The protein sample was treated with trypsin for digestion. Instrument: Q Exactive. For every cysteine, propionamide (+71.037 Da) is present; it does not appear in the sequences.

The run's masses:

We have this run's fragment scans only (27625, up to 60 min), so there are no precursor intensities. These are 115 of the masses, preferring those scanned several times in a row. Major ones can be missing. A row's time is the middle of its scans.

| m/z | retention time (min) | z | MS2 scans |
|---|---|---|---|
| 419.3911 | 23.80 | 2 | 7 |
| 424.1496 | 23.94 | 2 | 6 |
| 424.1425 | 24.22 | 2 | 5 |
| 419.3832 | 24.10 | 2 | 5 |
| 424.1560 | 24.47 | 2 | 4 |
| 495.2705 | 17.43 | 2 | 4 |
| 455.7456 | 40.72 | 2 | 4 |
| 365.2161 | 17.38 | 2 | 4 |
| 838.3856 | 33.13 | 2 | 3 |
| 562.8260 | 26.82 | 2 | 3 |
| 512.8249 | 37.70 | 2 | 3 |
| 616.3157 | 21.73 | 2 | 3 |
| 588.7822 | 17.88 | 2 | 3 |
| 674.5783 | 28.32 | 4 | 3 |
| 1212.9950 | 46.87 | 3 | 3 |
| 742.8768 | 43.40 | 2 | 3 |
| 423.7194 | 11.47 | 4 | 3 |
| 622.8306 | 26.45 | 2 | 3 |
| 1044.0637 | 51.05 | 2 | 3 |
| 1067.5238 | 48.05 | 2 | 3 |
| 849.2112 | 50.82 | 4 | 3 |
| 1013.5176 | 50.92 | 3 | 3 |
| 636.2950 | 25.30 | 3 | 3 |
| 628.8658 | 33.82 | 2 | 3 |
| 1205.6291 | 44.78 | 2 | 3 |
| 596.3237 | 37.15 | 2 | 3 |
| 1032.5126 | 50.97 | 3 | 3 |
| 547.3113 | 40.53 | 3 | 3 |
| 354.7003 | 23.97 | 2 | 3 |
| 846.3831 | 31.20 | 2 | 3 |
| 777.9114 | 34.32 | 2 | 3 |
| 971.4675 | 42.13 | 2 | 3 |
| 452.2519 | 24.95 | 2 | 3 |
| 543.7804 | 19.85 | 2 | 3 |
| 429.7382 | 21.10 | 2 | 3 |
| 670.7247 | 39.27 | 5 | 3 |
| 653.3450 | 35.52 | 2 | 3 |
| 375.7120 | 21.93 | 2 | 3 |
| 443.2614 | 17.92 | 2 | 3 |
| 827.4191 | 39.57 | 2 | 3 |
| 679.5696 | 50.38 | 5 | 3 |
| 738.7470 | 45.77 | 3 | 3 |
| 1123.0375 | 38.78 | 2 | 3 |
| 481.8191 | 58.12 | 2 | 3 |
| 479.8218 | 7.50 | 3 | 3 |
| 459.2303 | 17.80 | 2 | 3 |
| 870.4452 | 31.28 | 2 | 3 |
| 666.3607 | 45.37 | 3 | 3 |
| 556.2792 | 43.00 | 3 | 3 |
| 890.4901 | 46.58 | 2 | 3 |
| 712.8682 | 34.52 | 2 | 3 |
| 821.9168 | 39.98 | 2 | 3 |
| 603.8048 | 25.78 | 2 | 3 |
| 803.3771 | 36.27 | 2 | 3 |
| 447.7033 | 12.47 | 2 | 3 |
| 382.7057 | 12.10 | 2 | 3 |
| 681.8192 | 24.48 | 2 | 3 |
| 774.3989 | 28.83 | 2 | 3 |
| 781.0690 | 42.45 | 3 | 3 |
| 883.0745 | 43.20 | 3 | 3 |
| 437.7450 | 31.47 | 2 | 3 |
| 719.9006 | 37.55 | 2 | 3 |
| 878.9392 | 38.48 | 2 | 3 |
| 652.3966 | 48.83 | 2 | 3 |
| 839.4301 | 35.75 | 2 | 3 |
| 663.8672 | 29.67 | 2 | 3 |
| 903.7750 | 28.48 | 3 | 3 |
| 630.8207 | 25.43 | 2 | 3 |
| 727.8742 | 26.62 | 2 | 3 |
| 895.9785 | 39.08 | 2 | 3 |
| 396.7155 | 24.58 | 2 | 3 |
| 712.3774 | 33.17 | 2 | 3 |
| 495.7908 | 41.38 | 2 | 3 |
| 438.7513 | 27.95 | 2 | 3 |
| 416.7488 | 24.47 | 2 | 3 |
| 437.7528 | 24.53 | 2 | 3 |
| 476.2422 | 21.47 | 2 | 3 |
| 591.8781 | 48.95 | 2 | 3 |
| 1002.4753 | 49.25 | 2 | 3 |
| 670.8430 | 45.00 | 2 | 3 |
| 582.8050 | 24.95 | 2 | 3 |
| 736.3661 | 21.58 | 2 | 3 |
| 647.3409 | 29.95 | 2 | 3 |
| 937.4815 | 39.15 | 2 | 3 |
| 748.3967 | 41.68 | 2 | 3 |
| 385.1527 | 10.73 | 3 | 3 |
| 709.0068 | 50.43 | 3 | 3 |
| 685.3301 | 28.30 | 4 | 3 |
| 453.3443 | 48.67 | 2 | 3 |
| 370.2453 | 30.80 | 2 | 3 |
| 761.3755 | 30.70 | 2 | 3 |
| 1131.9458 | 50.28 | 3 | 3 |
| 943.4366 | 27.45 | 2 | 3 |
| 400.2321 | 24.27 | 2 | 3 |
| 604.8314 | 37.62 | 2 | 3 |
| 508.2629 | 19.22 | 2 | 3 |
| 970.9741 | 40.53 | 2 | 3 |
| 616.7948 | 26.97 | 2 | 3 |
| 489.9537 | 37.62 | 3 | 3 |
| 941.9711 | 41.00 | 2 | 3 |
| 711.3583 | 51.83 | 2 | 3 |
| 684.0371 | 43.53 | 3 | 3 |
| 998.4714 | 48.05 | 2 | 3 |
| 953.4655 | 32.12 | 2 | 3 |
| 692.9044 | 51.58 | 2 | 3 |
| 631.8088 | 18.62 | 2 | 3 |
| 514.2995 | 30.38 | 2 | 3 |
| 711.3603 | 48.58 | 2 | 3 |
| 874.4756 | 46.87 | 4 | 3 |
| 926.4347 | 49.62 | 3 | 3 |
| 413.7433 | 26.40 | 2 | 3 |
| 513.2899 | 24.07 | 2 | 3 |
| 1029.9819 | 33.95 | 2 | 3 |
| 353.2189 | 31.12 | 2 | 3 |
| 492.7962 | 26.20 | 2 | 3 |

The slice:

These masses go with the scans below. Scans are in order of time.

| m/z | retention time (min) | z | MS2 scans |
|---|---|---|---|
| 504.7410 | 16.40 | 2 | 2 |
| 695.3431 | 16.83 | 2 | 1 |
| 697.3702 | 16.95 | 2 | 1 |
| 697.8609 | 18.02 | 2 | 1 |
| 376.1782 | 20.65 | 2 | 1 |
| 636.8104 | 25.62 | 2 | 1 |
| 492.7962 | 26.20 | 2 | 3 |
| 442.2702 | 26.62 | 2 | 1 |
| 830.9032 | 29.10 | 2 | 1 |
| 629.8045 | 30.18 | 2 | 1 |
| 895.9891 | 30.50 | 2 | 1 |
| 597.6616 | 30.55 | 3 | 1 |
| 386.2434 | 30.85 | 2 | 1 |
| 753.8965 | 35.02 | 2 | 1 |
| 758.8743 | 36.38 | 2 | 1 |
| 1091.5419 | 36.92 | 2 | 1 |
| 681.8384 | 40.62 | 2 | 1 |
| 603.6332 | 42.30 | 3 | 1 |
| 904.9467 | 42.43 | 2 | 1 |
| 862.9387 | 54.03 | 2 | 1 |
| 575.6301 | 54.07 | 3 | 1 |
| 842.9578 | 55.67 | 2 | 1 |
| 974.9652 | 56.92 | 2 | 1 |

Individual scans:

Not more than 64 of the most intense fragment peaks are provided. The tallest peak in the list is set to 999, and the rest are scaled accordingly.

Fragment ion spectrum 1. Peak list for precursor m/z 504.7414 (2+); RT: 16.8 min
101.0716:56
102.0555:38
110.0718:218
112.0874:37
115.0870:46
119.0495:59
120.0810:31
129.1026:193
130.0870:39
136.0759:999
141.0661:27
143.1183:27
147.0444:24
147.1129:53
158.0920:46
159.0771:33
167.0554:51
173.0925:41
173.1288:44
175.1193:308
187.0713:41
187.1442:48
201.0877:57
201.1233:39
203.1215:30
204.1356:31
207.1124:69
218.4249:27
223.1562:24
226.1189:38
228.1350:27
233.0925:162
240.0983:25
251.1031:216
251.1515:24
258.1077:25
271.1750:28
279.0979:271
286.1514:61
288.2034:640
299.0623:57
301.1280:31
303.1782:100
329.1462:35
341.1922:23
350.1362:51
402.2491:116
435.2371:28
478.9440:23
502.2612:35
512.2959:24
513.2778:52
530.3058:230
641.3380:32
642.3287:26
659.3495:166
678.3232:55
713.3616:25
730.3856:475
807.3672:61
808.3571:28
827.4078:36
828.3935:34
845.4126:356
Ranking:
1) YDAEQVQR, 99%
Assignments: 136.0759 is Y immonium; 730.3856 is y6+; 845.4126 is y7+; 175.1193 is y1+; 279.0979 is b2+; 530.3058 is y4+; 251.1031 is a2+; 659.3495 is y5+; 402.2491 is y3+; 303.1782 is y2+; 286.1514 is y2-NH3+; 201.0877 is AE internal; 101.0716 is Q immonium; 513.2778 is y4-NH3+; 350.1362 is b3+; 158.0920 is y1-NH3+; 187.0713 is DA internal; 173.0925 is AE-CO internal; 102.0555 is E immonium; 112.0874 is R-NH3 immonium; 827.4078 is y7-H2O+; 329.1462 is AEQ internal; 828.3935 is y7-NH3+; 159.0771 is DA-CO internal; 641.3380 is y5-H2O+; 228.1350 is QV internal; 240.0983 is EQ-H2O internal; 258.1077 is EQ internal; 713.3616 is y6-NH3+; 512.2959 is y4-H2O+

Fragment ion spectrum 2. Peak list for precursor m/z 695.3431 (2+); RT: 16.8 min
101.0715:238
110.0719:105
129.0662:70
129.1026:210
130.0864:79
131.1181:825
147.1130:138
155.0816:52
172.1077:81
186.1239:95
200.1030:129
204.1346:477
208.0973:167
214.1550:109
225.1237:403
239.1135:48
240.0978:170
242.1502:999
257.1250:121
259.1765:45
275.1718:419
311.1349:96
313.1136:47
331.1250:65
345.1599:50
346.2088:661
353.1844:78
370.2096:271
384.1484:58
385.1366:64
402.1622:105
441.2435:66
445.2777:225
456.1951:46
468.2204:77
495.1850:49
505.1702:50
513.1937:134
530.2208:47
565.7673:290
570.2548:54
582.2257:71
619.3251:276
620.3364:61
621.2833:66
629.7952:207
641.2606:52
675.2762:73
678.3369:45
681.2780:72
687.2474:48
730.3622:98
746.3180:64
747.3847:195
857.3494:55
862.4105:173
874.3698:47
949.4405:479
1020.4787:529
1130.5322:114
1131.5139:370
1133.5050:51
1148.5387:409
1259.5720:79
Ranking:
1) LQQASDQCVAAGK, 99%
Assignments: 242.1502 is b2+; 346.2088 is y4+; 1020.4787 is y10+; 949.4405 is y9+; 204.1346 is y2+; 275.1718 is y3+; 1148.5387 is y11+; 225.1237 is b2-NH3+; 1131.5139 is y11-NH3+; 565.7673 is y11-H2O++; 619.3251 is y6+; 370.2096 is b3+; 101.0715 is Q immonium; 445.2777 is y5+; 129.1026 is y1-H2O+; 629.7952 is y12-H2O++; 747.3847 is y7+; 862.4105 is y8+; 147.1130 is y1+; 200.1030 is QA internal; 257.1250 is QQ internal; 1130.5322 is y11-H2O+; 214.1550 is a2+; 402.1622 is QASD internal; 730.3622 is y7-NH3+; 186.1239 is y2-H2O+; 172.1077 is QA-CO internal; 1259.5720 is y12-NH3+; 130.0864 is y1-NH3+; 353.1844 is b3-NH3+; 129.0662 is AG internal; 441.2435 is b4+; 331.1250 is SDQ internal; 345.1599 is CVA internal; 505.1702 is SDQC internal; 313.1136 is SDQ-H2O internal

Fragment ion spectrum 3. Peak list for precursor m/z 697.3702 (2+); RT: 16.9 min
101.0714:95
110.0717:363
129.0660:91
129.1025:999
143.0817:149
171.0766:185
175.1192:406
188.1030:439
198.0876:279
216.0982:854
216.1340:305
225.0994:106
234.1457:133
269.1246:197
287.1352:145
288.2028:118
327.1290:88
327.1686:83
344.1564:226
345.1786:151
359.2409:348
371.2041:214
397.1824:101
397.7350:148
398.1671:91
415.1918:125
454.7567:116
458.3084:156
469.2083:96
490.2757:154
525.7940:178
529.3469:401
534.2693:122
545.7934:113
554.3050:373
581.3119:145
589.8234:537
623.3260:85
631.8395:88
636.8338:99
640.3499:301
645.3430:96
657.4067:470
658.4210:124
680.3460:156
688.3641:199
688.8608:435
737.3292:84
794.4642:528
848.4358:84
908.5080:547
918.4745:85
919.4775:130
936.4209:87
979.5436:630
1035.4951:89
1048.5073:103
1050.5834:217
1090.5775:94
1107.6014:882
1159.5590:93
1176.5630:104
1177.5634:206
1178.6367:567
Ranking:
1) NTAGAANHQAVALR, 99%
Assignments: 1107.6014 is y11+; 216.0982 is b2+; 979.5436 is y9+; 1178.6367 is y12+; 908.5080 is y8+; 589.8234 is y12++; 794.4642 is y7+; 657.4067 is y6+; 188.1030 is a2+; 688.8608 is prec-NH3++; 175.1192 is y1+; 529.3469 is y5+; 554.3050 is y11++; 110.0717 is H immonium; 359.2409 is y3+; 640.3499 is y13++; 198.0876 is b2-H2O+; 344.1564 is b4+; 1050.5834 is y10+; 688.3641 is prec-H2O++; 269.1246 is b3-H2O+; 525.7940 is y10++; 458.3084 is y4+; 490.2757 is y9++; 143.0817 is AA internal; 397.7350 is y7++; 581.3119 is y12-NH3++; 287.1352 is b3+; 415.1918 is b5+; 288.2028 is y2+; 454.7567 is y8++; 545.7934 is y11-NH3++; 397.1824 is b5-H2O+; 469.2083 is b6-NH3+; 101.0714 is Q immonium; 1090.5775 is y11-NH3+; 398.1671 is b5-NH3+; 129.0660 is AG internal; 1035.4951 is b11+; 631.8395 is y13-NH3++; 327.1290 is b4-NH3+; 936.4209 is b10+; 737.3292 is b8+

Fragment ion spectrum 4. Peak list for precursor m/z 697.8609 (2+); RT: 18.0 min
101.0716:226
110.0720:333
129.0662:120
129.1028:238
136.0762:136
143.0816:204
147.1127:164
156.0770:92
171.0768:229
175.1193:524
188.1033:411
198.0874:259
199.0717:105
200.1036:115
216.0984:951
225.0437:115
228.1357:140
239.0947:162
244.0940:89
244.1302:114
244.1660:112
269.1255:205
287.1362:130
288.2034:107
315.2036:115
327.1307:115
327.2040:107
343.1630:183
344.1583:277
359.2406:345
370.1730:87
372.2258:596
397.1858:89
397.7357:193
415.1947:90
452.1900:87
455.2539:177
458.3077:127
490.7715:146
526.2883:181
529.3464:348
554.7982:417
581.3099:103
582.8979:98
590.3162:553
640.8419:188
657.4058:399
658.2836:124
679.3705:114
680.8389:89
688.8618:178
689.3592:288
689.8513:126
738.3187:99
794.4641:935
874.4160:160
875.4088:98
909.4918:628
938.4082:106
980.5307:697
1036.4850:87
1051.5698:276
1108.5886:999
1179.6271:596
Relative to scan 3, the neutral mass is about 0.98 Da heavier. The peaks in common include that scan's y1+, y2+, y3+, y4+, y5+, y6+, y7+ and y7++. Moved by the same mass, divided by the ion's charge: scan 3's b8+ to 738.3187, b11+ to 1036.4850, y8+ to 909.4918, y8++ to 455.2539, y9+ to 980.5307.
Ranking:
1) NTAGAAN[Deamidated]HQAVALR, 99%
Assignments: 1108.5886 is y11+; 216.0984 is b2+; 794.4641 is y7+; 980.5307 is y9+; 909.4918 is y8+; 1179.6271 is y12+; 590.3162 is y12++; 175.1193 is y1+; 554.7982 is y11++; 188.1033 is a2+; 657.4058 is y6+; 529.3464 is y5+; 359.2406 is y3+; 110.0720 is H immonium; 689.3592 is prec-H2O++ 13C; 344.1583 is b4+; 1051.5698 is y10+; 198.0874 is b2-H2O+; 101.0716 is Q immonium; 269.1255 is b3-H2O+; 143.0816 is AA internal; 397.7357 is y7++; 640.8419 is y13++; 526.2883 is y10++; 688.8618 is prec-H2O++; 455.2539 is y8++; 490.7715 is y9++; 287.1362 is b3+; 458.3077 is y4+; 129.0662 is AG internal; 200.1036 is QA internal; 327.1307 is b4-NH3+; 288.2034 is y2+; 199.0717 is b2-NH3+; 738.3187 is b8+; 415.1947 is b5+; 397.1858 is b5-H2O+; 452.1900 is AN[Deamidated]HQ internal; 1036.4850 is b11+

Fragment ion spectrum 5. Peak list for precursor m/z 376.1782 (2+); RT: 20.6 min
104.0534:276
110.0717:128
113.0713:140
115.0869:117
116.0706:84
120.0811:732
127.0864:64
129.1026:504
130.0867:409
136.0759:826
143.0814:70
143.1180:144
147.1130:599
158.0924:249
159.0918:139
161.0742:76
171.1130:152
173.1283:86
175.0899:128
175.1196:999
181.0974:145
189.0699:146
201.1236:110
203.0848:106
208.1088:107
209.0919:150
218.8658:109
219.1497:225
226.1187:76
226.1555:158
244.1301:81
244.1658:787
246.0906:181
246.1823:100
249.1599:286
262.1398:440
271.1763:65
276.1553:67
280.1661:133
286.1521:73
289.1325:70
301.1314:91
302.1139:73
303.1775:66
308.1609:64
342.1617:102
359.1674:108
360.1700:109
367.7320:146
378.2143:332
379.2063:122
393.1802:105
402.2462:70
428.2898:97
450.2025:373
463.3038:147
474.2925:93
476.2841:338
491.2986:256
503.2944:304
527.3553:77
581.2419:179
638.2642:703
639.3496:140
Ranking:
1) LGMGMDK, 99%
Assignments: 638.2642 is y6+; 147.1130 is y1+; 129.1026 is y1-H2O+; 262.1398 is y2+; 130.0867 is y1-NH3+; 450.2025 is y4+; 104.0534 is M immonium; 246.0906 is GMG internal; 581.2419 is y5+; 171.1130 is b2+; 143.1180 is a2+; 393.1802 is y3+; 244.1301 is y2-H2O+

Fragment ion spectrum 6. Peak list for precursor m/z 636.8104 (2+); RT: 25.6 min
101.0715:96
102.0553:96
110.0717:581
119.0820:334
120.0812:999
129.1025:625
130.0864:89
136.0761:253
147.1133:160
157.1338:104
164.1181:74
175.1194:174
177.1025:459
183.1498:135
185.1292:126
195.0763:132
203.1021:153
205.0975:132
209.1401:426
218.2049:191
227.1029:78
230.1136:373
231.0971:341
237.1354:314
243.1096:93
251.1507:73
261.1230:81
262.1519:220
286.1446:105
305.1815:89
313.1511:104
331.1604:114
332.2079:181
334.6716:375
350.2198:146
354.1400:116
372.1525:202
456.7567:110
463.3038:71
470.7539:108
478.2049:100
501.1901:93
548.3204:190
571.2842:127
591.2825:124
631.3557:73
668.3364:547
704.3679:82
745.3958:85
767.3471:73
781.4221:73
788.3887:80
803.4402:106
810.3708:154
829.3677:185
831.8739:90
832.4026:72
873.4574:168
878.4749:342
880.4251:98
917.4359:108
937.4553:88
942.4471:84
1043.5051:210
Ranking:
1) TQTLSQLEHSE, 99%
Assignments: 110.0717 is H immonium; 230.1136 is b2+; 1043.5051 is y9+; 372.1525 is y3+; 829.3677 is y7+; 354.1400 is y3-H2O+; 331.1604 is b3+; 313.1511 is b3-H2O+; 101.0715 is Q immonium; 102.0553 is E immonium; 501.1901 is y4+; 942.4471 is y8+

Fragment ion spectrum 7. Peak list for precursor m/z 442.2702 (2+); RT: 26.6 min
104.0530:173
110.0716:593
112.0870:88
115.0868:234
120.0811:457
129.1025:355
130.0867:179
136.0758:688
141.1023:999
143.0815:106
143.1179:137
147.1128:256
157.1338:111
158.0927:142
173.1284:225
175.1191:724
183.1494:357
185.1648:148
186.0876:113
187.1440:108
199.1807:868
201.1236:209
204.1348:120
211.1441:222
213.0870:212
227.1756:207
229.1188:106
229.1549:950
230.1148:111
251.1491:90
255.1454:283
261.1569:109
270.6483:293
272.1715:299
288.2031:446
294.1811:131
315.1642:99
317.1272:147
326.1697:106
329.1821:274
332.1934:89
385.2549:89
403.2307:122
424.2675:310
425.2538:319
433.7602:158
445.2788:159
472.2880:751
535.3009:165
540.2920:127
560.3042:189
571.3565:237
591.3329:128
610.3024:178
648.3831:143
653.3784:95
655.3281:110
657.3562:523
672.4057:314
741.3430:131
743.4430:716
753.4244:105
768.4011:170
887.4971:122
Ranking:
1) ILPDLQGK, 90%
Assignments: 199.1807 is a2+; 657.3562 is y6+; 129.1025 is y1-H2O+; 329.1821 is y6++; 147.1128 is y1+; 227.1756 is b2+; 560.3042 is y5+; 130.0867 is y1-NH3+; 445.2788 is y4+; 204.1348 is y2+; 315.1642 is y3-NH3+; 332.1934 is y3+

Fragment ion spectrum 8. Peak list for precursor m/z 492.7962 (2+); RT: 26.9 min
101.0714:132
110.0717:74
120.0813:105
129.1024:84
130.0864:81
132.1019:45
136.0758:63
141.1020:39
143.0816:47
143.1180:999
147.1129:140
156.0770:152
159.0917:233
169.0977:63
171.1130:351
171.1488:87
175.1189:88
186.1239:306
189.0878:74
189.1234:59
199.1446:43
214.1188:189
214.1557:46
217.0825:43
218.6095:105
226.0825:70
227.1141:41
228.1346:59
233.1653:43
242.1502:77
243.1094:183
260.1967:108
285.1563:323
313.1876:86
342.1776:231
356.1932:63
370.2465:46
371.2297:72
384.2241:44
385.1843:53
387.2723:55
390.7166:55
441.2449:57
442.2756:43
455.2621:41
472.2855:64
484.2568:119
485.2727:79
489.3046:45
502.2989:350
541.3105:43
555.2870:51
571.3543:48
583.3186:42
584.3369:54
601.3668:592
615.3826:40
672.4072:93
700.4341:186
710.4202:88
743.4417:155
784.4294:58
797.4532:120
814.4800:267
Ranking:
1) GLNVVNQIK, 99%
Assignments: 143.1180 is a2+; 601.3668 is y5+; 171.1130 is b2+; 502.2989 is y4+; 285.1563 is b3+; 186.1239 is NV-CO internal; 814.4800 is y7+; 342.1776 is VNQ internal; 214.1188 is NV internal; 700.4341 is y6+; 243.1094 is NQ internal; 147.1129 is y1+; 101.0714 is Q immonium; 797.4532 is y7-NH3+; 260.1967 is y2+; 171.1488 is VV-CO internal; 313.1876 is NVV internal; 129.1024 is y1-H2O+; 130.0864 is y1-NH3+; 485.2727 is y4-NH3+; 242.1502 is QI internal; 371.2297 is y3-NH3+; 356.1932 is NQI internal; 228.1346 is LN internal; 441.2449 is VVNQ internal; 584.3369 is y5-NH3+; 370.2465 is y3-H2O+; 214.1557 is QI-CO internal; 384.2241 is b4+; 199.1446 is VV internal; 455.2621 is VNQI internal

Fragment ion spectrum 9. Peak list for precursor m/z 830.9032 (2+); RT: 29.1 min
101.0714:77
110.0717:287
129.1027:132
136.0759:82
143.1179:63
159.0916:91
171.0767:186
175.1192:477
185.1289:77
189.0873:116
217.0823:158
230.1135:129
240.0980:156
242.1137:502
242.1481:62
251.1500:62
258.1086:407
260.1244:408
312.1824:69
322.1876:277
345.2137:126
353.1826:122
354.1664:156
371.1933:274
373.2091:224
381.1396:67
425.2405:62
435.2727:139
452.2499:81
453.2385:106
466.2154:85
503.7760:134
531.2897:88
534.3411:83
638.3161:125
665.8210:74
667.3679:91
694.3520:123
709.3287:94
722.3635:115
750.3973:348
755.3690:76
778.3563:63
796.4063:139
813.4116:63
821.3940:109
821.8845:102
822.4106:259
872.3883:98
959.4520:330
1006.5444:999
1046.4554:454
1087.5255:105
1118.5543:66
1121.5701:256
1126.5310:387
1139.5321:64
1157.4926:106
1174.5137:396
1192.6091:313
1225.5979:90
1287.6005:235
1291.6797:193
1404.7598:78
Ranking:
1) SELGWQHQYGGLER at M+1, 95%
Assignments: 175.1192 is y1+; 110.0717 is H immonium; 822.4106 is y7+; 217.0823 is b2+; 694.3520 is y6+; 189.0873 is a2+; 722.3635 is y12++; 821.3940 is prec-H2O++; 1087.5255 is y9+; 821.8845 is prec-NH3++; 159.0916 is W immonium; 531.2897 is y5+; 136.0759 is Y immonium; 101.0714 is Q immonium; 665.8210 is y11++
Probable co-eluting peptide: STALLQSSYNYQER (2+, m/z 830.40): 260.1244 is b3+; 373.2091 is b4+; 709.3287 is y5+; 872.3883 is y6+; 1046.4554 is y8+; 1174.5137 is y9+; 1287.6005 is y10+

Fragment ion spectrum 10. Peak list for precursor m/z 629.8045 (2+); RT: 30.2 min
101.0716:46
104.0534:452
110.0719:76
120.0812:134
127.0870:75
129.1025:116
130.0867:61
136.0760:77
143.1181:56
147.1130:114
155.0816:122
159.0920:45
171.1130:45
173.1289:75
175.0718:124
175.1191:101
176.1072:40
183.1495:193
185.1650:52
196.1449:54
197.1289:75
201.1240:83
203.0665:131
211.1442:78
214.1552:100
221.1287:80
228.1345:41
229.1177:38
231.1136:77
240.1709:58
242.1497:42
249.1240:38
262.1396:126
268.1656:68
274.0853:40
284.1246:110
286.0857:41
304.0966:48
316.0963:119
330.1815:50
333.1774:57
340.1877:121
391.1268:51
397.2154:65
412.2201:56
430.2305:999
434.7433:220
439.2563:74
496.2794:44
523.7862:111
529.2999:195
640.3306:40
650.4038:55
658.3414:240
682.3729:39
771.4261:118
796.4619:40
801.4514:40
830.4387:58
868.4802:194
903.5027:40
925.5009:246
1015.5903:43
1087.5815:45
Ranking:
1) DSMGPIEVPADK, 99%
Assignments: 430.2305 is y4+; 104.0534 is M immonium; 925.5009 is y9+; 658.3414 is y6+; 434.7433 is y8++; 529.2999 is y5+; 868.4802 is y8+; 183.1495 is PI-CO internal; 203.0665 is b2+; 262.1396 is y2+; 175.0718 is a2+; 155.0816 is GP internal; 340.1877 is PIE internal; 316.0963 is b3-H2O+; 771.4261 is y7+; 129.1025 is y1-H2O+; 147.1130 is y1+; 284.1246 is PAD internal; 201.1240 is EV-CO internal; 211.1442 is PI internal; 197.1289 is VP internal; 127.0870 is GP-CO internal; 439.2563 is PIEV internal; 268.1656 is GPI internal; 130.0867 is y1-NH3+; 333.1774 is y3+; 412.2201 is y4-H2O+; 391.1268 is b4+; 640.3306 is y6-H2O+; 229.1177 is EV internal

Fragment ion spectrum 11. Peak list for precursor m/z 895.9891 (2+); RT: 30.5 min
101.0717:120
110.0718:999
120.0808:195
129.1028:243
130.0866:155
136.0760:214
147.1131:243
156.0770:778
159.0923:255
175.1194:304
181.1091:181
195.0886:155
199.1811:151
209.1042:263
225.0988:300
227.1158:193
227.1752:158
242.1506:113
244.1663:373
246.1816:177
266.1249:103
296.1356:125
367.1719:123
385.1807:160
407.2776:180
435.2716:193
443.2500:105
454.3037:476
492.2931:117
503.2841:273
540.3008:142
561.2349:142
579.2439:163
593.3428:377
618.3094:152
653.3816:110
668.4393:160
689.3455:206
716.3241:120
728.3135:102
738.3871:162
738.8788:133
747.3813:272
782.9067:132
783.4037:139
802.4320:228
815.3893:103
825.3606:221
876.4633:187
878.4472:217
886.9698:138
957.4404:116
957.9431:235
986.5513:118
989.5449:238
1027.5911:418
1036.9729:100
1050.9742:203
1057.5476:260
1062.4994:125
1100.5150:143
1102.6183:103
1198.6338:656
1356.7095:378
Ranking:
1) LIAHGTPDAILADEQVK, 99%
Assignments: 110.0718 is H immonium; 1198.6338 is y11+; 1356.7095 is y13+; 593.3428 is b6+; 503.2841 is y4+; 747.3813 is y14++; 209.1042 is AH internal; 129.1028 is y1-H2O+; 147.1131 is y1+; 989.5449 is b10+; 802.4320 is y7+; 689.3455 is y6+; 435.2716 is b4+; 876.4633 is b9+; 181.1091 is AH-CO internal; 407.2776 is a4+; 246.1816 is y2+; 738.3871 is y14-H2O++; 227.1752 is b2+; 130.0866 is y1-NH3+; 195.0886 is HG internal; 618.3094 is y5+; 199.1811 is a2+; 783.4037 is y15++ 13C; 738.8788 is y14-NH3++; 782.9067 is y15++; 296.1356 is HGT internal; 367.1719 is AHGT internal; 101.0717 is Q immonium; 986.5513 is y9+; 492.2931 is b5+; 266.1249 is AHG internal; 1102.6183 is b11+

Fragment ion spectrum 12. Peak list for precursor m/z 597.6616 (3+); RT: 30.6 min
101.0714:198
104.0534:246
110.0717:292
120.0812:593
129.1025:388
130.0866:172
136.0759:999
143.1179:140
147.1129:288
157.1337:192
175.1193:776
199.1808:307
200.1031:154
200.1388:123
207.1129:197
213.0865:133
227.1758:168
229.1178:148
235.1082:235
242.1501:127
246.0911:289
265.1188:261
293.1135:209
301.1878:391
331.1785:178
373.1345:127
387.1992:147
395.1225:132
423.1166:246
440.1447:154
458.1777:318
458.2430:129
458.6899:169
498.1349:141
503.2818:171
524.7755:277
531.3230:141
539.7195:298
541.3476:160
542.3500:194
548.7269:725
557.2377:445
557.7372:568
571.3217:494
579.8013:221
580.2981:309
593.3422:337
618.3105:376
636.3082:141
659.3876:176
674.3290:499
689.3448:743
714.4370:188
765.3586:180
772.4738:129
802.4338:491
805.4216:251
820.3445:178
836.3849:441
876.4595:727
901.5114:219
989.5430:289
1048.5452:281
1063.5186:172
Same neutral mass as scan 11, at another charge and at about the same time. The peaks in common include scan 11's b6+, b9+, b10+, y1+, y4+, y5+, y6+ and y7+.
Ranking:
1) LIAHGTPDAILADEQVK, 99%
Assignments: 689.3448 is y6+; 876.4595 is b9+; 802.4338 is y7+; 129.1025 is y1-H2O+; 618.3105 is y5+; 593.3422 is b6+; 199.1808 is a2+; 110.0717 is H immonium; 989.5430 is b10+; 147.1129 is y1+; 805.4216 is b8+; 101.0714 is Q immonium; 130.0866 is y1-NH3+; 503.2818 is y4+; 227.1758 is b2+; 373.1345 is DEQ internal

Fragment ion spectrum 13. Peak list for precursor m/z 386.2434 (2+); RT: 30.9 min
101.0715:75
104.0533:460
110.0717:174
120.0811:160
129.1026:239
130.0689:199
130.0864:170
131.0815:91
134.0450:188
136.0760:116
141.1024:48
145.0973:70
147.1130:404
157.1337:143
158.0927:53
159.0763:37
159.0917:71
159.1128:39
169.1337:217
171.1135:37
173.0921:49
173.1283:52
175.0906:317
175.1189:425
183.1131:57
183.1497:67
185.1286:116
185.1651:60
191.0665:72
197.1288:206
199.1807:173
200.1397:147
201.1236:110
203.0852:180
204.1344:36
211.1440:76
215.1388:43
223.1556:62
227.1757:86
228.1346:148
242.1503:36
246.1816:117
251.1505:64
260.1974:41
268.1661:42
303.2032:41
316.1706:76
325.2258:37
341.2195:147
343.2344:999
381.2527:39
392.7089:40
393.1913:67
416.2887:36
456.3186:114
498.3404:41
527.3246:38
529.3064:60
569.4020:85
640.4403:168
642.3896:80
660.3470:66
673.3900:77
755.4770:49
Ranking:
1) MALIPVK, 99%
Assignments: 343.2344 is y3+; 104.0533 is M immonium; 147.1130 is y1+; 175.0906 is a2+; 129.1026 is y1-H2O+; 203.0852 is b2+; 130.0864 is y1-NH3+; 640.4403 is y6+; 246.1816 is y2+; 456.3186 is y4+; 569.4020 is y5+; 316.1706 is b3+; 325.2258 is y3-H2O+

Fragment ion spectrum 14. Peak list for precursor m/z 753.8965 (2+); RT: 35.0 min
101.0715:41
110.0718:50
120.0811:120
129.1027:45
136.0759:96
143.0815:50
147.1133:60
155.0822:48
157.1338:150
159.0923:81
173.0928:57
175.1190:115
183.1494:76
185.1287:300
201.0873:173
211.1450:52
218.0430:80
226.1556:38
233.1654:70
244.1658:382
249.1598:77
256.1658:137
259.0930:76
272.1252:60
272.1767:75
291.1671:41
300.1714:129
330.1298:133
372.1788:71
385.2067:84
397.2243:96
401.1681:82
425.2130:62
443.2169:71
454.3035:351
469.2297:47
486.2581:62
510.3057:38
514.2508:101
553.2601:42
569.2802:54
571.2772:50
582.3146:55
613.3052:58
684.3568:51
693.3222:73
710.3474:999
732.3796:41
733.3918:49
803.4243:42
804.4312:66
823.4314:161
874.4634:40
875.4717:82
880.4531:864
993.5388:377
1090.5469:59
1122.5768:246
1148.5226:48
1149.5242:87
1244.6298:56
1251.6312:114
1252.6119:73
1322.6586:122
Ranking:
1) LAAEELGLPTSSYR, 99%
Assignments: 710.3474 is y6+; 880.4531 is y8+; 993.5388 is y9+; 185.1287 is b2+; 1122.5768 is y10+; 201.0873 is AE internal; 823.4314 is y7+; 157.1338 is a2+; 256.1658 is b3+; 330.1298 is AEE internal; 1322.6586 is y12+; 175.1190 is y1+; 1251.6312 is y11+; 514.2508 is b5+; 136.0759 is Y immonium; 385.2067 is b4+; 401.1681 is AAEE internal; 259.0930 is EE internal; 183.1494 is LP-CO internal; 693.3222 is y6-NH3+; 372.1788 is EEL internal; 443.2169 is AEEL internal; 425.2130 is y3+; 486.2581 is a5+; 272.1252 is AAE internal; 173.0928 is AE-CO internal; 211.1450 is LP internal; 684.3568 is b7+; 143.0815 is AA internal

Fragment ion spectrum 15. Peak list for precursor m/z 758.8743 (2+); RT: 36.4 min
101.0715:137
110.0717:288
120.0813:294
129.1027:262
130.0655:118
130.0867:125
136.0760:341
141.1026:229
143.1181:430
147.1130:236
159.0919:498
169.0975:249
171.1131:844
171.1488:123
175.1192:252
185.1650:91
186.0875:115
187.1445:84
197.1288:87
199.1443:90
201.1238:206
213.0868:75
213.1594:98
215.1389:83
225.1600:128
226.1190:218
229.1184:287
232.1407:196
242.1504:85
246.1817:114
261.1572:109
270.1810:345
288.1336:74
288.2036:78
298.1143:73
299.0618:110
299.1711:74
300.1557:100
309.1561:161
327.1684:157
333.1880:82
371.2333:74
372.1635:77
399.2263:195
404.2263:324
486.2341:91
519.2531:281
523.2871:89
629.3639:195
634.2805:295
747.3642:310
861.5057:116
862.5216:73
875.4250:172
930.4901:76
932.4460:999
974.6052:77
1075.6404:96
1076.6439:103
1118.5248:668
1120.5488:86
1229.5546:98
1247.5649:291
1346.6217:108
Ranking:
1) AVVEWGQLDDATGR, 90%
Assignments: 932.4460 is y9+; 171.1131 is b2+; 1118.5248 is y10+; 159.0919 is W immonium; 143.1181 is a2+; 270.1810 is b3+; 404.2263 is y4+; 747.3642 is y7+; 634.2805 is y6+; 1247.5649 is y11+; 229.1184 is VE internal; 519.2531 is y5+; 175.1192 is y1+; 201.1238 is VE-CO internal; 232.1407 is y2+; 399.2263 is b4+; 875.4250 is y8+; 101.0715 is Q immonium; 171.1488 is VV-CO internal; 186.0875 is GQ internal; 1229.5546 is y11-H2O+; 199.1443 is VV internal; 333.1880 is y3+
Probable co-eluting peptide: IGAGSTVNWPTGLGGK (2+, m/z 757.91): 147.1130 is y1+; 242.1504 is b3+; 261.1572 is y3+; 299.1711 is b4+; 629.3639 is y7+

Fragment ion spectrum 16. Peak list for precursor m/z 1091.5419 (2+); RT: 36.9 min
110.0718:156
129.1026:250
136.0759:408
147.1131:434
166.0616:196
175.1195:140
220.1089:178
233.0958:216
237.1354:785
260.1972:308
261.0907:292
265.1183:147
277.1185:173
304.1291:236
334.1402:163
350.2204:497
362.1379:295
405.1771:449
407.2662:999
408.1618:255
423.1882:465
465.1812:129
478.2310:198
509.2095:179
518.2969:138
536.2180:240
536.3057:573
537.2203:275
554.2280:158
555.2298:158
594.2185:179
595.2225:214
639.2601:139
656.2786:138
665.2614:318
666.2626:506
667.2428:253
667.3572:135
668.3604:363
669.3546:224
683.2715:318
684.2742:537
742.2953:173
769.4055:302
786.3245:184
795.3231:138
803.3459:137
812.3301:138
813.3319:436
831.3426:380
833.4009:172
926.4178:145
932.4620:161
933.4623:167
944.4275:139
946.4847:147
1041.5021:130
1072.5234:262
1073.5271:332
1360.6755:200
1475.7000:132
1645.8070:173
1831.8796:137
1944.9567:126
Ranking:
1) VHLADGLDSNNVLSEEAIER at M+1, 90%
Assignments: 237.1354 is b2+; 350.2204 is b3+; 1360.6755 is y12+; 1645.8070 is y15+; 833.4009 is y7+; 110.0718 is H immonium; 946.4847 is y8+; 175.1195 is y1+; 1831.8796 is y17+; 1475.7000 is y13+; 1041.5021 is y19++; 1944.9567 is y18+

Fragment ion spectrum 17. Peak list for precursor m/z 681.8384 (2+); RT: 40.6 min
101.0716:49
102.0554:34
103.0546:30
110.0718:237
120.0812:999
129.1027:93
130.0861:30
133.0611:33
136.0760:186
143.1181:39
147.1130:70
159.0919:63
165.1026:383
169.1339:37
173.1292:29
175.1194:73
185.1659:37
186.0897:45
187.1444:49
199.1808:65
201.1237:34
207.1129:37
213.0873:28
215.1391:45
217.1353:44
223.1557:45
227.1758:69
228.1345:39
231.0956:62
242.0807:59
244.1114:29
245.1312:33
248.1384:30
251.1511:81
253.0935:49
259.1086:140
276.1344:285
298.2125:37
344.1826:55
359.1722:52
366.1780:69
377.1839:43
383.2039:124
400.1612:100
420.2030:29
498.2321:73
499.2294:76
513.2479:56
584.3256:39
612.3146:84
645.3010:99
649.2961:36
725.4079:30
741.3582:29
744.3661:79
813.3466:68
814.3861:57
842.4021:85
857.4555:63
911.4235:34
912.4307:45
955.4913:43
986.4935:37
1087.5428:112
Ranking:
1) FQTEIVFDHIN, 99%
Assignments: 120.0812 is F immonium; 276.1344 is b2+; 110.0718 is H immonium; 259.1086 is b2-NH3+; 383.2039 is y3+; 1087.5428 is y9+; 400.1612 is FDH internal; 645.3010 is y5+; 251.1511 is HI internal; 744.3661 is y6+; 499.2294 is VFDH internal; 498.2321 is y4+; 366.1780 is y3-NH3+; 857.4555 is y7+; 231.0956 is TE internal; 513.2479 is FDHI internal; 344.1826 is TEI internal; 359.1722 is b3-H2O+; 253.0935 is DH internal; 101.0716 is Q immonium; 223.1557 is HI-CO internal; 377.1839 is b3+; 228.1345 is y2-H2O+; 986.4935 is y8+; 102.0554 is E immonium; 133.0611 is y1+; 248.1384 is a2+; 213.0873 is TE-H2O internal

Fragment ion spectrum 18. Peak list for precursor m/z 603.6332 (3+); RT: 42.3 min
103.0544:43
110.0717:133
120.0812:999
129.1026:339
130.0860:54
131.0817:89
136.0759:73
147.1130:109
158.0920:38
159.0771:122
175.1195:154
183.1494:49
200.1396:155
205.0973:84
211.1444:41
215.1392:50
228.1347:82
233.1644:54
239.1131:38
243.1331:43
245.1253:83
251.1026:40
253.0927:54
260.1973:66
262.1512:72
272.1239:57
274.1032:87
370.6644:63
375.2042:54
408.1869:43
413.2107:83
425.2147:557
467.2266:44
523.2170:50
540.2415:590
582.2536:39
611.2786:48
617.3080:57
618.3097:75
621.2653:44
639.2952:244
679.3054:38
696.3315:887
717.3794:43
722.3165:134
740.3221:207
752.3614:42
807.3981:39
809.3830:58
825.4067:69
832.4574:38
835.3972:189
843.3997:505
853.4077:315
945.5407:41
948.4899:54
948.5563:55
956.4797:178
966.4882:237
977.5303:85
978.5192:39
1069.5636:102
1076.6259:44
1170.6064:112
Ranking:
1) TGDIDHTLLFGVDYSR, 99%
Assignments: 120.0812 is F immonium; 696.3315 is y6+; 540.2415 is y4+; 425.2147 is y3+; 843.3997 is y7+; 853.4077 is b8+; 966.4882 is b9+; 740.3221 is b7+; 835.3972 is b8-H2O+; 956.4797 is y8+; 175.1195 is y1+; 722.3165 is b7-H2O+; 110.0717 is H immonium; 159.0771 is b2+; 1170.6064 is y10+; 1069.5636 is y9+; 131.0817 is a2+; 274.1032 is b3+; 205.0973 is FG internal; 245.1253 is y2-NH3+; 136.0759 is Y immonium; 262.1512 is y2+; 825.4067 is a8+; 370.6644 is b7++; 272.1239 is GVD internal; 253.0927 is DH internal; 215.1392 is TL internal; 523.2170 is y4-NH3+; 467.2266 is IDHT internal; 621.2653 is b6-H2O+; 408.1869 is y3-NH3+; 251.1026 is YS internal; 679.3054 is y6-NH3+; 158.0920 is y1-NH3+; 239.1131 is HT internal

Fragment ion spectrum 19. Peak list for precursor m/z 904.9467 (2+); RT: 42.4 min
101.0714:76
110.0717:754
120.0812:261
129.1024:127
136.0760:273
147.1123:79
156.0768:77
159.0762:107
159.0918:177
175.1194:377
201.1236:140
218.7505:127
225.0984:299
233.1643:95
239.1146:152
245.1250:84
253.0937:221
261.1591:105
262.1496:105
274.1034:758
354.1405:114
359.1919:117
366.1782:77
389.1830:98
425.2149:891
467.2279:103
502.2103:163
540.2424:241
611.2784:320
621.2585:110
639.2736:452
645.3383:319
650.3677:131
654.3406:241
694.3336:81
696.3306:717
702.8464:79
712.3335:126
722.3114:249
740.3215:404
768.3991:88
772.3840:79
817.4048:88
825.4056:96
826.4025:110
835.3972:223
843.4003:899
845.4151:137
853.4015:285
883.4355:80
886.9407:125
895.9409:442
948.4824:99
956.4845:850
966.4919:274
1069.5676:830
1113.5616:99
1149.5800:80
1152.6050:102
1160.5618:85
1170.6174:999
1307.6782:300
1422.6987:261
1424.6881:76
Same neutral mass as scan 18, in a different charge state and at about the same time. The peaks in common include scan 18's y2+, y3+, y4+, y6+, y7+, y8+, y9+ and y10+.
Ranking:
1) TGDIDHTLLFGVDYSR, 99%
Assignments: 1170.6174 is y10+; 843.4003 is y7+; 425.2149 is y3+; 956.4845 is y8+; 1069.5676 is y9+; 274.1034 is b3+; 110.0717 is H immonium; 696.3306 is y6+; 639.2736 is b6+; 895.9409 is prec-H2O++; 740.3215 is b7+; 175.1194 is y1+; 611.2784 is a6+; 645.3383 is y11-H2O++; 1307.6782 is y11+; 225.0984 is DH-CO internal; 853.4015 is b8+; 966.4919 is b9+; 136.0760 is Y immonium; 120.0812 is F immonium; 1422.6987 is y12+; 722.3114 is b7-H2O+; 654.3406 is y11++; 540.2424 is y4+; 835.3972 is b8-H2O+; 253.0937 is DH internal; 502.2103 is b5+; 239.1146 is HT internal; 845.4151 is y15-H2O++; 354.1405 is DHT internal; 621.2585 is b6-H2O+; 159.0762 is b2+; 261.1591 is LF internal; 262.1496 is y2+; 467.2279 is IDHT internal; 1152.6050 is y10-H2O+; 1113.5616 is b10+; 948.4824 is b9-H2O+; 825.4056 is a8+; 233.1643 is LF-CO internal; 768.3991 is y13++; 817.4048 is y14-NH3++; 245.1250 is y2-NH3+; 702.8464 is y12-H2O++; 366.1782 is IDH internal

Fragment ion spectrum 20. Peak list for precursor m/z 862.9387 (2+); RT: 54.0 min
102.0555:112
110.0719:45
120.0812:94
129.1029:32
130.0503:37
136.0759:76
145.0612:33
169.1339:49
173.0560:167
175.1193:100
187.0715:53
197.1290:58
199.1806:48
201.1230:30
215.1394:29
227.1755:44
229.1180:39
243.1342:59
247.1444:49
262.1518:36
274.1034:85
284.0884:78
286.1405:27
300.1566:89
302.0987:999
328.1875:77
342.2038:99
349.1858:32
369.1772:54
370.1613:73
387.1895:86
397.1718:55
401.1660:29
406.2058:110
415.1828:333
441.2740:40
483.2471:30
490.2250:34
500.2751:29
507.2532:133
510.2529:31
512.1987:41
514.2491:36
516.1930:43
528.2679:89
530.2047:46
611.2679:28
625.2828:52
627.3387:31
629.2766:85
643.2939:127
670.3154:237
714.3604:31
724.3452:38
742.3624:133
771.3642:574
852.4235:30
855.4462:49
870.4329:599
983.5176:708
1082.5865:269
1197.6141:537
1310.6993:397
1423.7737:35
Ranking:
1) DGEILDVVVTYTASSR, 99%
Assignments: 302.0987 is b3+; 983.5176 is y9+; 1197.6141 is y11+; 1310.6993 is y12+; 415.1828 is b4+; 1082.5865 is y10+; 173.0560 is b2+; 742.3624 is b7+; 643.2939 is b6+; 102.0555 is E immonium; 175.1193 is y1+; 342.2038 is ILD internal; 300.1566 is GEI internal; 528.2679 is b5+; 387.1895 is a4+; 274.1034 is a3+; 284.0884 is b3-H2O+; 328.1875 is LDV internal; 136.0759 is Y immonium; 243.1342 is EI internal; 397.1718 is b4-H2O+; 187.0715 is GE internal; 625.2828 is b6-H2O+; 199.1806 is IL-CO internal; 227.1755 is IL internal; 441.2740 is ILDV internal; 229.1180 is LD internal; 262.1518 is y2+; 1423.7737 is y13+; 145.0612 is a2+; 349.1858 is y3+; 510.2529 is b5-H2O+; 201.1230 is VT internal; 500.2751 is a5+; 215.1394 is EI-CO internal

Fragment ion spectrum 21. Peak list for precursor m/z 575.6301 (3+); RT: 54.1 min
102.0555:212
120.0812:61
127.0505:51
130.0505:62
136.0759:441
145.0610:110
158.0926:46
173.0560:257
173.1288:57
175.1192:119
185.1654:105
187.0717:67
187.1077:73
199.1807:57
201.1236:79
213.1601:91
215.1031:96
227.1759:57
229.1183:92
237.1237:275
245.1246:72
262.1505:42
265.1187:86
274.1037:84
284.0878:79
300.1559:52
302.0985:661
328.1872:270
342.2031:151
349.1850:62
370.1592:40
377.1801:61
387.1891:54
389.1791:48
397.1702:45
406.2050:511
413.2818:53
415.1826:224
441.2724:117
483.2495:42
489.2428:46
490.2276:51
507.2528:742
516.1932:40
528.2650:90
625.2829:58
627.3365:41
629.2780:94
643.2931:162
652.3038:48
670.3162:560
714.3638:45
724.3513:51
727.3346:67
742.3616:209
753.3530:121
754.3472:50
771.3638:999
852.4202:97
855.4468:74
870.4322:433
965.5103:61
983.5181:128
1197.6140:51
Same neutral mass as scan 20, at another charge and at about the same time. The peaks in common include that scan's b5+, b6+, b7+, y1+, y2+, y3+, y9+ and y11+.
Ranking:
1) DGEILDVVVTYTASSR, 99%
Assignments: 302.0985 is b3+; 136.0759 is Y immonium; 328.1872 is LDV internal; 173.0560 is b2+; 415.1826 is b4+; 102.0555 is E immonium; 742.3616 is b7+; 643.2931 is b6+; 342.2031 is ILD internal; 983.5181 is y9+; 175.1192 is y1+; 441.2724 is ILDV internal; 145.0610 is a2+; 528.2650 is b5+; 274.1037 is a3+; 284.0878 is b3-H2O+; 245.1246 is y2-NH3+; 349.1850 is y3+; 965.5103 is y9-H2O+; 625.2829 is b6-H2O+; 387.1891 is a4+; 300.1559 is GEI internal; 724.3513 is b7-H2O+; 1197.6140 is y11+; 158.0926 is y1-NH3+; 714.3638 is a7+; 397.1702 is b4-H2O+; 262.1505 is y2+

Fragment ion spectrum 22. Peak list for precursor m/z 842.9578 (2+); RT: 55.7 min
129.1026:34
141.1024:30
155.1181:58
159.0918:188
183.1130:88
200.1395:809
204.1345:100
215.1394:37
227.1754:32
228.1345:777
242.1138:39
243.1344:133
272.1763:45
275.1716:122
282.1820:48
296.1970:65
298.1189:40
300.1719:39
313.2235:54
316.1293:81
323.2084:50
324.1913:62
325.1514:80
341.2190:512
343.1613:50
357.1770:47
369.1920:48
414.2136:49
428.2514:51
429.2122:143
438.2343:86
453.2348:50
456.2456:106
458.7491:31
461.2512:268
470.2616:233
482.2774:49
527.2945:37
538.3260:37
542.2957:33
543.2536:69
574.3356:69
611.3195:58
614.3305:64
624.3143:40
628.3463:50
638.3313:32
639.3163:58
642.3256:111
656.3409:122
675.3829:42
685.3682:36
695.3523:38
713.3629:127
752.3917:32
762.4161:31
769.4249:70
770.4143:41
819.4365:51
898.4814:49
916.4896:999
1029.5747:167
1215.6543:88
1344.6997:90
Ranking:
1) NLIEWLPGSTLWAGK, 99%
Assignments: 916.4896 is y9+; 200.1395 is a2+; 228.1345 is b2+; 341.2190 is b3+; 461.2512 is y4+; 470.2616 is b4+; 159.0918 is W immonium; 1029.5747 is y10+; 429.2122 is IEW internal; 243.1344 is IE internal; 656.3409 is b5+; 275.1716 is y3+; 642.3256 is PGSTLW internal; 456.2456 is PGSTL internal; 204.1345 is y2+; 1344.6997 is y12+; 1215.6543 is y11+; 316.1293 is EW internal; 769.4249 is b6+; 574.3356 is y5+; 324.1913 is b3-NH3+; 639.3163 is b5-NH3+; 313.2235 is a3+; 819.4365 is y8+; 323.2084 is b3-H2O+; 453.2348 is b4-NH3+; 628.3463 is a5+; 343.1613 is PGST internal; 898.4814 is y9-H2O+; 272.1763 is WL-CO internal; 675.3829 is y6+; 298.1189 is EW-H2O internal; 300.1719 is WL internal; 242.1138 is PGS internal; 215.1394 is TL internal; 129.1026 is y1-H2O+; 542.2957 is LIEW internal; 227.1754 is LI internal; 752.3917 is b6-NH3+; 638.3313 is b5-H2O+; 458.7491 is y9++; 762.4161 is y7+

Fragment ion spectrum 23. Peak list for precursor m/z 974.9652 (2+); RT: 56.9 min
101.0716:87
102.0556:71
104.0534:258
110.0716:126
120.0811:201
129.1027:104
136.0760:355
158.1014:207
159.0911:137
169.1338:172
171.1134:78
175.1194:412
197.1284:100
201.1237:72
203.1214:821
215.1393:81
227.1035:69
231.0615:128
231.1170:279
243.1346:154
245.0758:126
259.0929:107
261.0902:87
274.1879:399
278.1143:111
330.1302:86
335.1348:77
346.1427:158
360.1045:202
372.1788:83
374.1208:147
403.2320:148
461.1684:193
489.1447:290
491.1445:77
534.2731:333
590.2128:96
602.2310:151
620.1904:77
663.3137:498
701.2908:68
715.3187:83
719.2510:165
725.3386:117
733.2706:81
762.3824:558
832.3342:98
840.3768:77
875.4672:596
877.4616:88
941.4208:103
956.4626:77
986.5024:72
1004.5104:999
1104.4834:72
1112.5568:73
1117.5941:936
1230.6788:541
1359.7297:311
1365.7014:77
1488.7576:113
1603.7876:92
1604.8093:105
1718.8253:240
Ranking:
1) MVDDEELLELVEMEVR, 99%
Assignments: 1004.5104 is y8+; 1117.5941 is y9+; 203.1214 is a2+; 875.4672 is y7+; 762.3824 is y6+; 1230.6788 is y10+; 663.3137 is y5+; 175.1194 is y1+; 274.1879 is y2+; 534.2731 is y4+; 1359.7297 is y11+; 489.1447 is DDEE internal; 231.1170 is b2+; 104.0534 is M immonium; 1718.8253 is y14+; 360.1045 is DDE internal; 461.1684 is b4+; 719.2510 is b6+; 346.1427 is b3+; 243.1346 is EL internal; 403.2320 is y3+; 374.1208 is DEE internal; 231.0615 is DD internal; 245.0758 is DE internal; 1488.7576 is y12+; 259.0929 is EE internal; 832.3342 is b7+; 590.2128 is b5+; 1603.7876 is y13+; 261.0902 is EM internal; 330.1302 is VDD internal; 372.1788 is EEL internal; 215.1393 is EL-CO internal; 986.5024 is y8-H2O+; 102.0556 is E immonium

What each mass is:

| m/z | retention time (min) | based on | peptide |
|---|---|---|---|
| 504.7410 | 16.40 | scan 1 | YDAEQVQR |
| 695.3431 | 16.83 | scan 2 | LQQASDQCVAAGK |
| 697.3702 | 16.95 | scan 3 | NTAGAANHQAVALR |
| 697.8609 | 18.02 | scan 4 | NTAGAAN[Deamidated]HQAVALR |
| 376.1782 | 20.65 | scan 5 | LGMGMDK |
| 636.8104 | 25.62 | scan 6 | TQTLSQLEHSE |
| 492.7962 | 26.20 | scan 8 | GLNVVNQIK |
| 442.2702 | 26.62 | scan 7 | ILPDLQGK |
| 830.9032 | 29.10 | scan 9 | SELGWQHQYGGLER at M+1 |
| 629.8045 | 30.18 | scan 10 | DSMGPIEVPADK |
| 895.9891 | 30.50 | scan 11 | LIAHGTPDAILADEQVK |
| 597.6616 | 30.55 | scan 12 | LIAHGTPDAILADEQVK |
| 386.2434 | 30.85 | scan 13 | MALIPVK |
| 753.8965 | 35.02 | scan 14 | LAAEELGLPTSSYR |
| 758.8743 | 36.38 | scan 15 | AVVEWGQLDDATGR |
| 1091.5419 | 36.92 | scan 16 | VHLADGLDSNNVLSEEAIER at M+1 |
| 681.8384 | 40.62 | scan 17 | FQTEIVFDHIN |
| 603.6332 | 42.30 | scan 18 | TGDIDHTLLFGVDYSR |
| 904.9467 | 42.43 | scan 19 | TGDIDHTLLFGVDYSR |
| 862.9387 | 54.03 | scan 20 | DGEILDVVVTYTASSR |
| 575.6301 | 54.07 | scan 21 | DGEILDVVVTYTASSR |
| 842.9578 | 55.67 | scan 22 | NLIEWLPGSTLWAGK |
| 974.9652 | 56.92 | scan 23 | MVDDEELLELVEMEVR |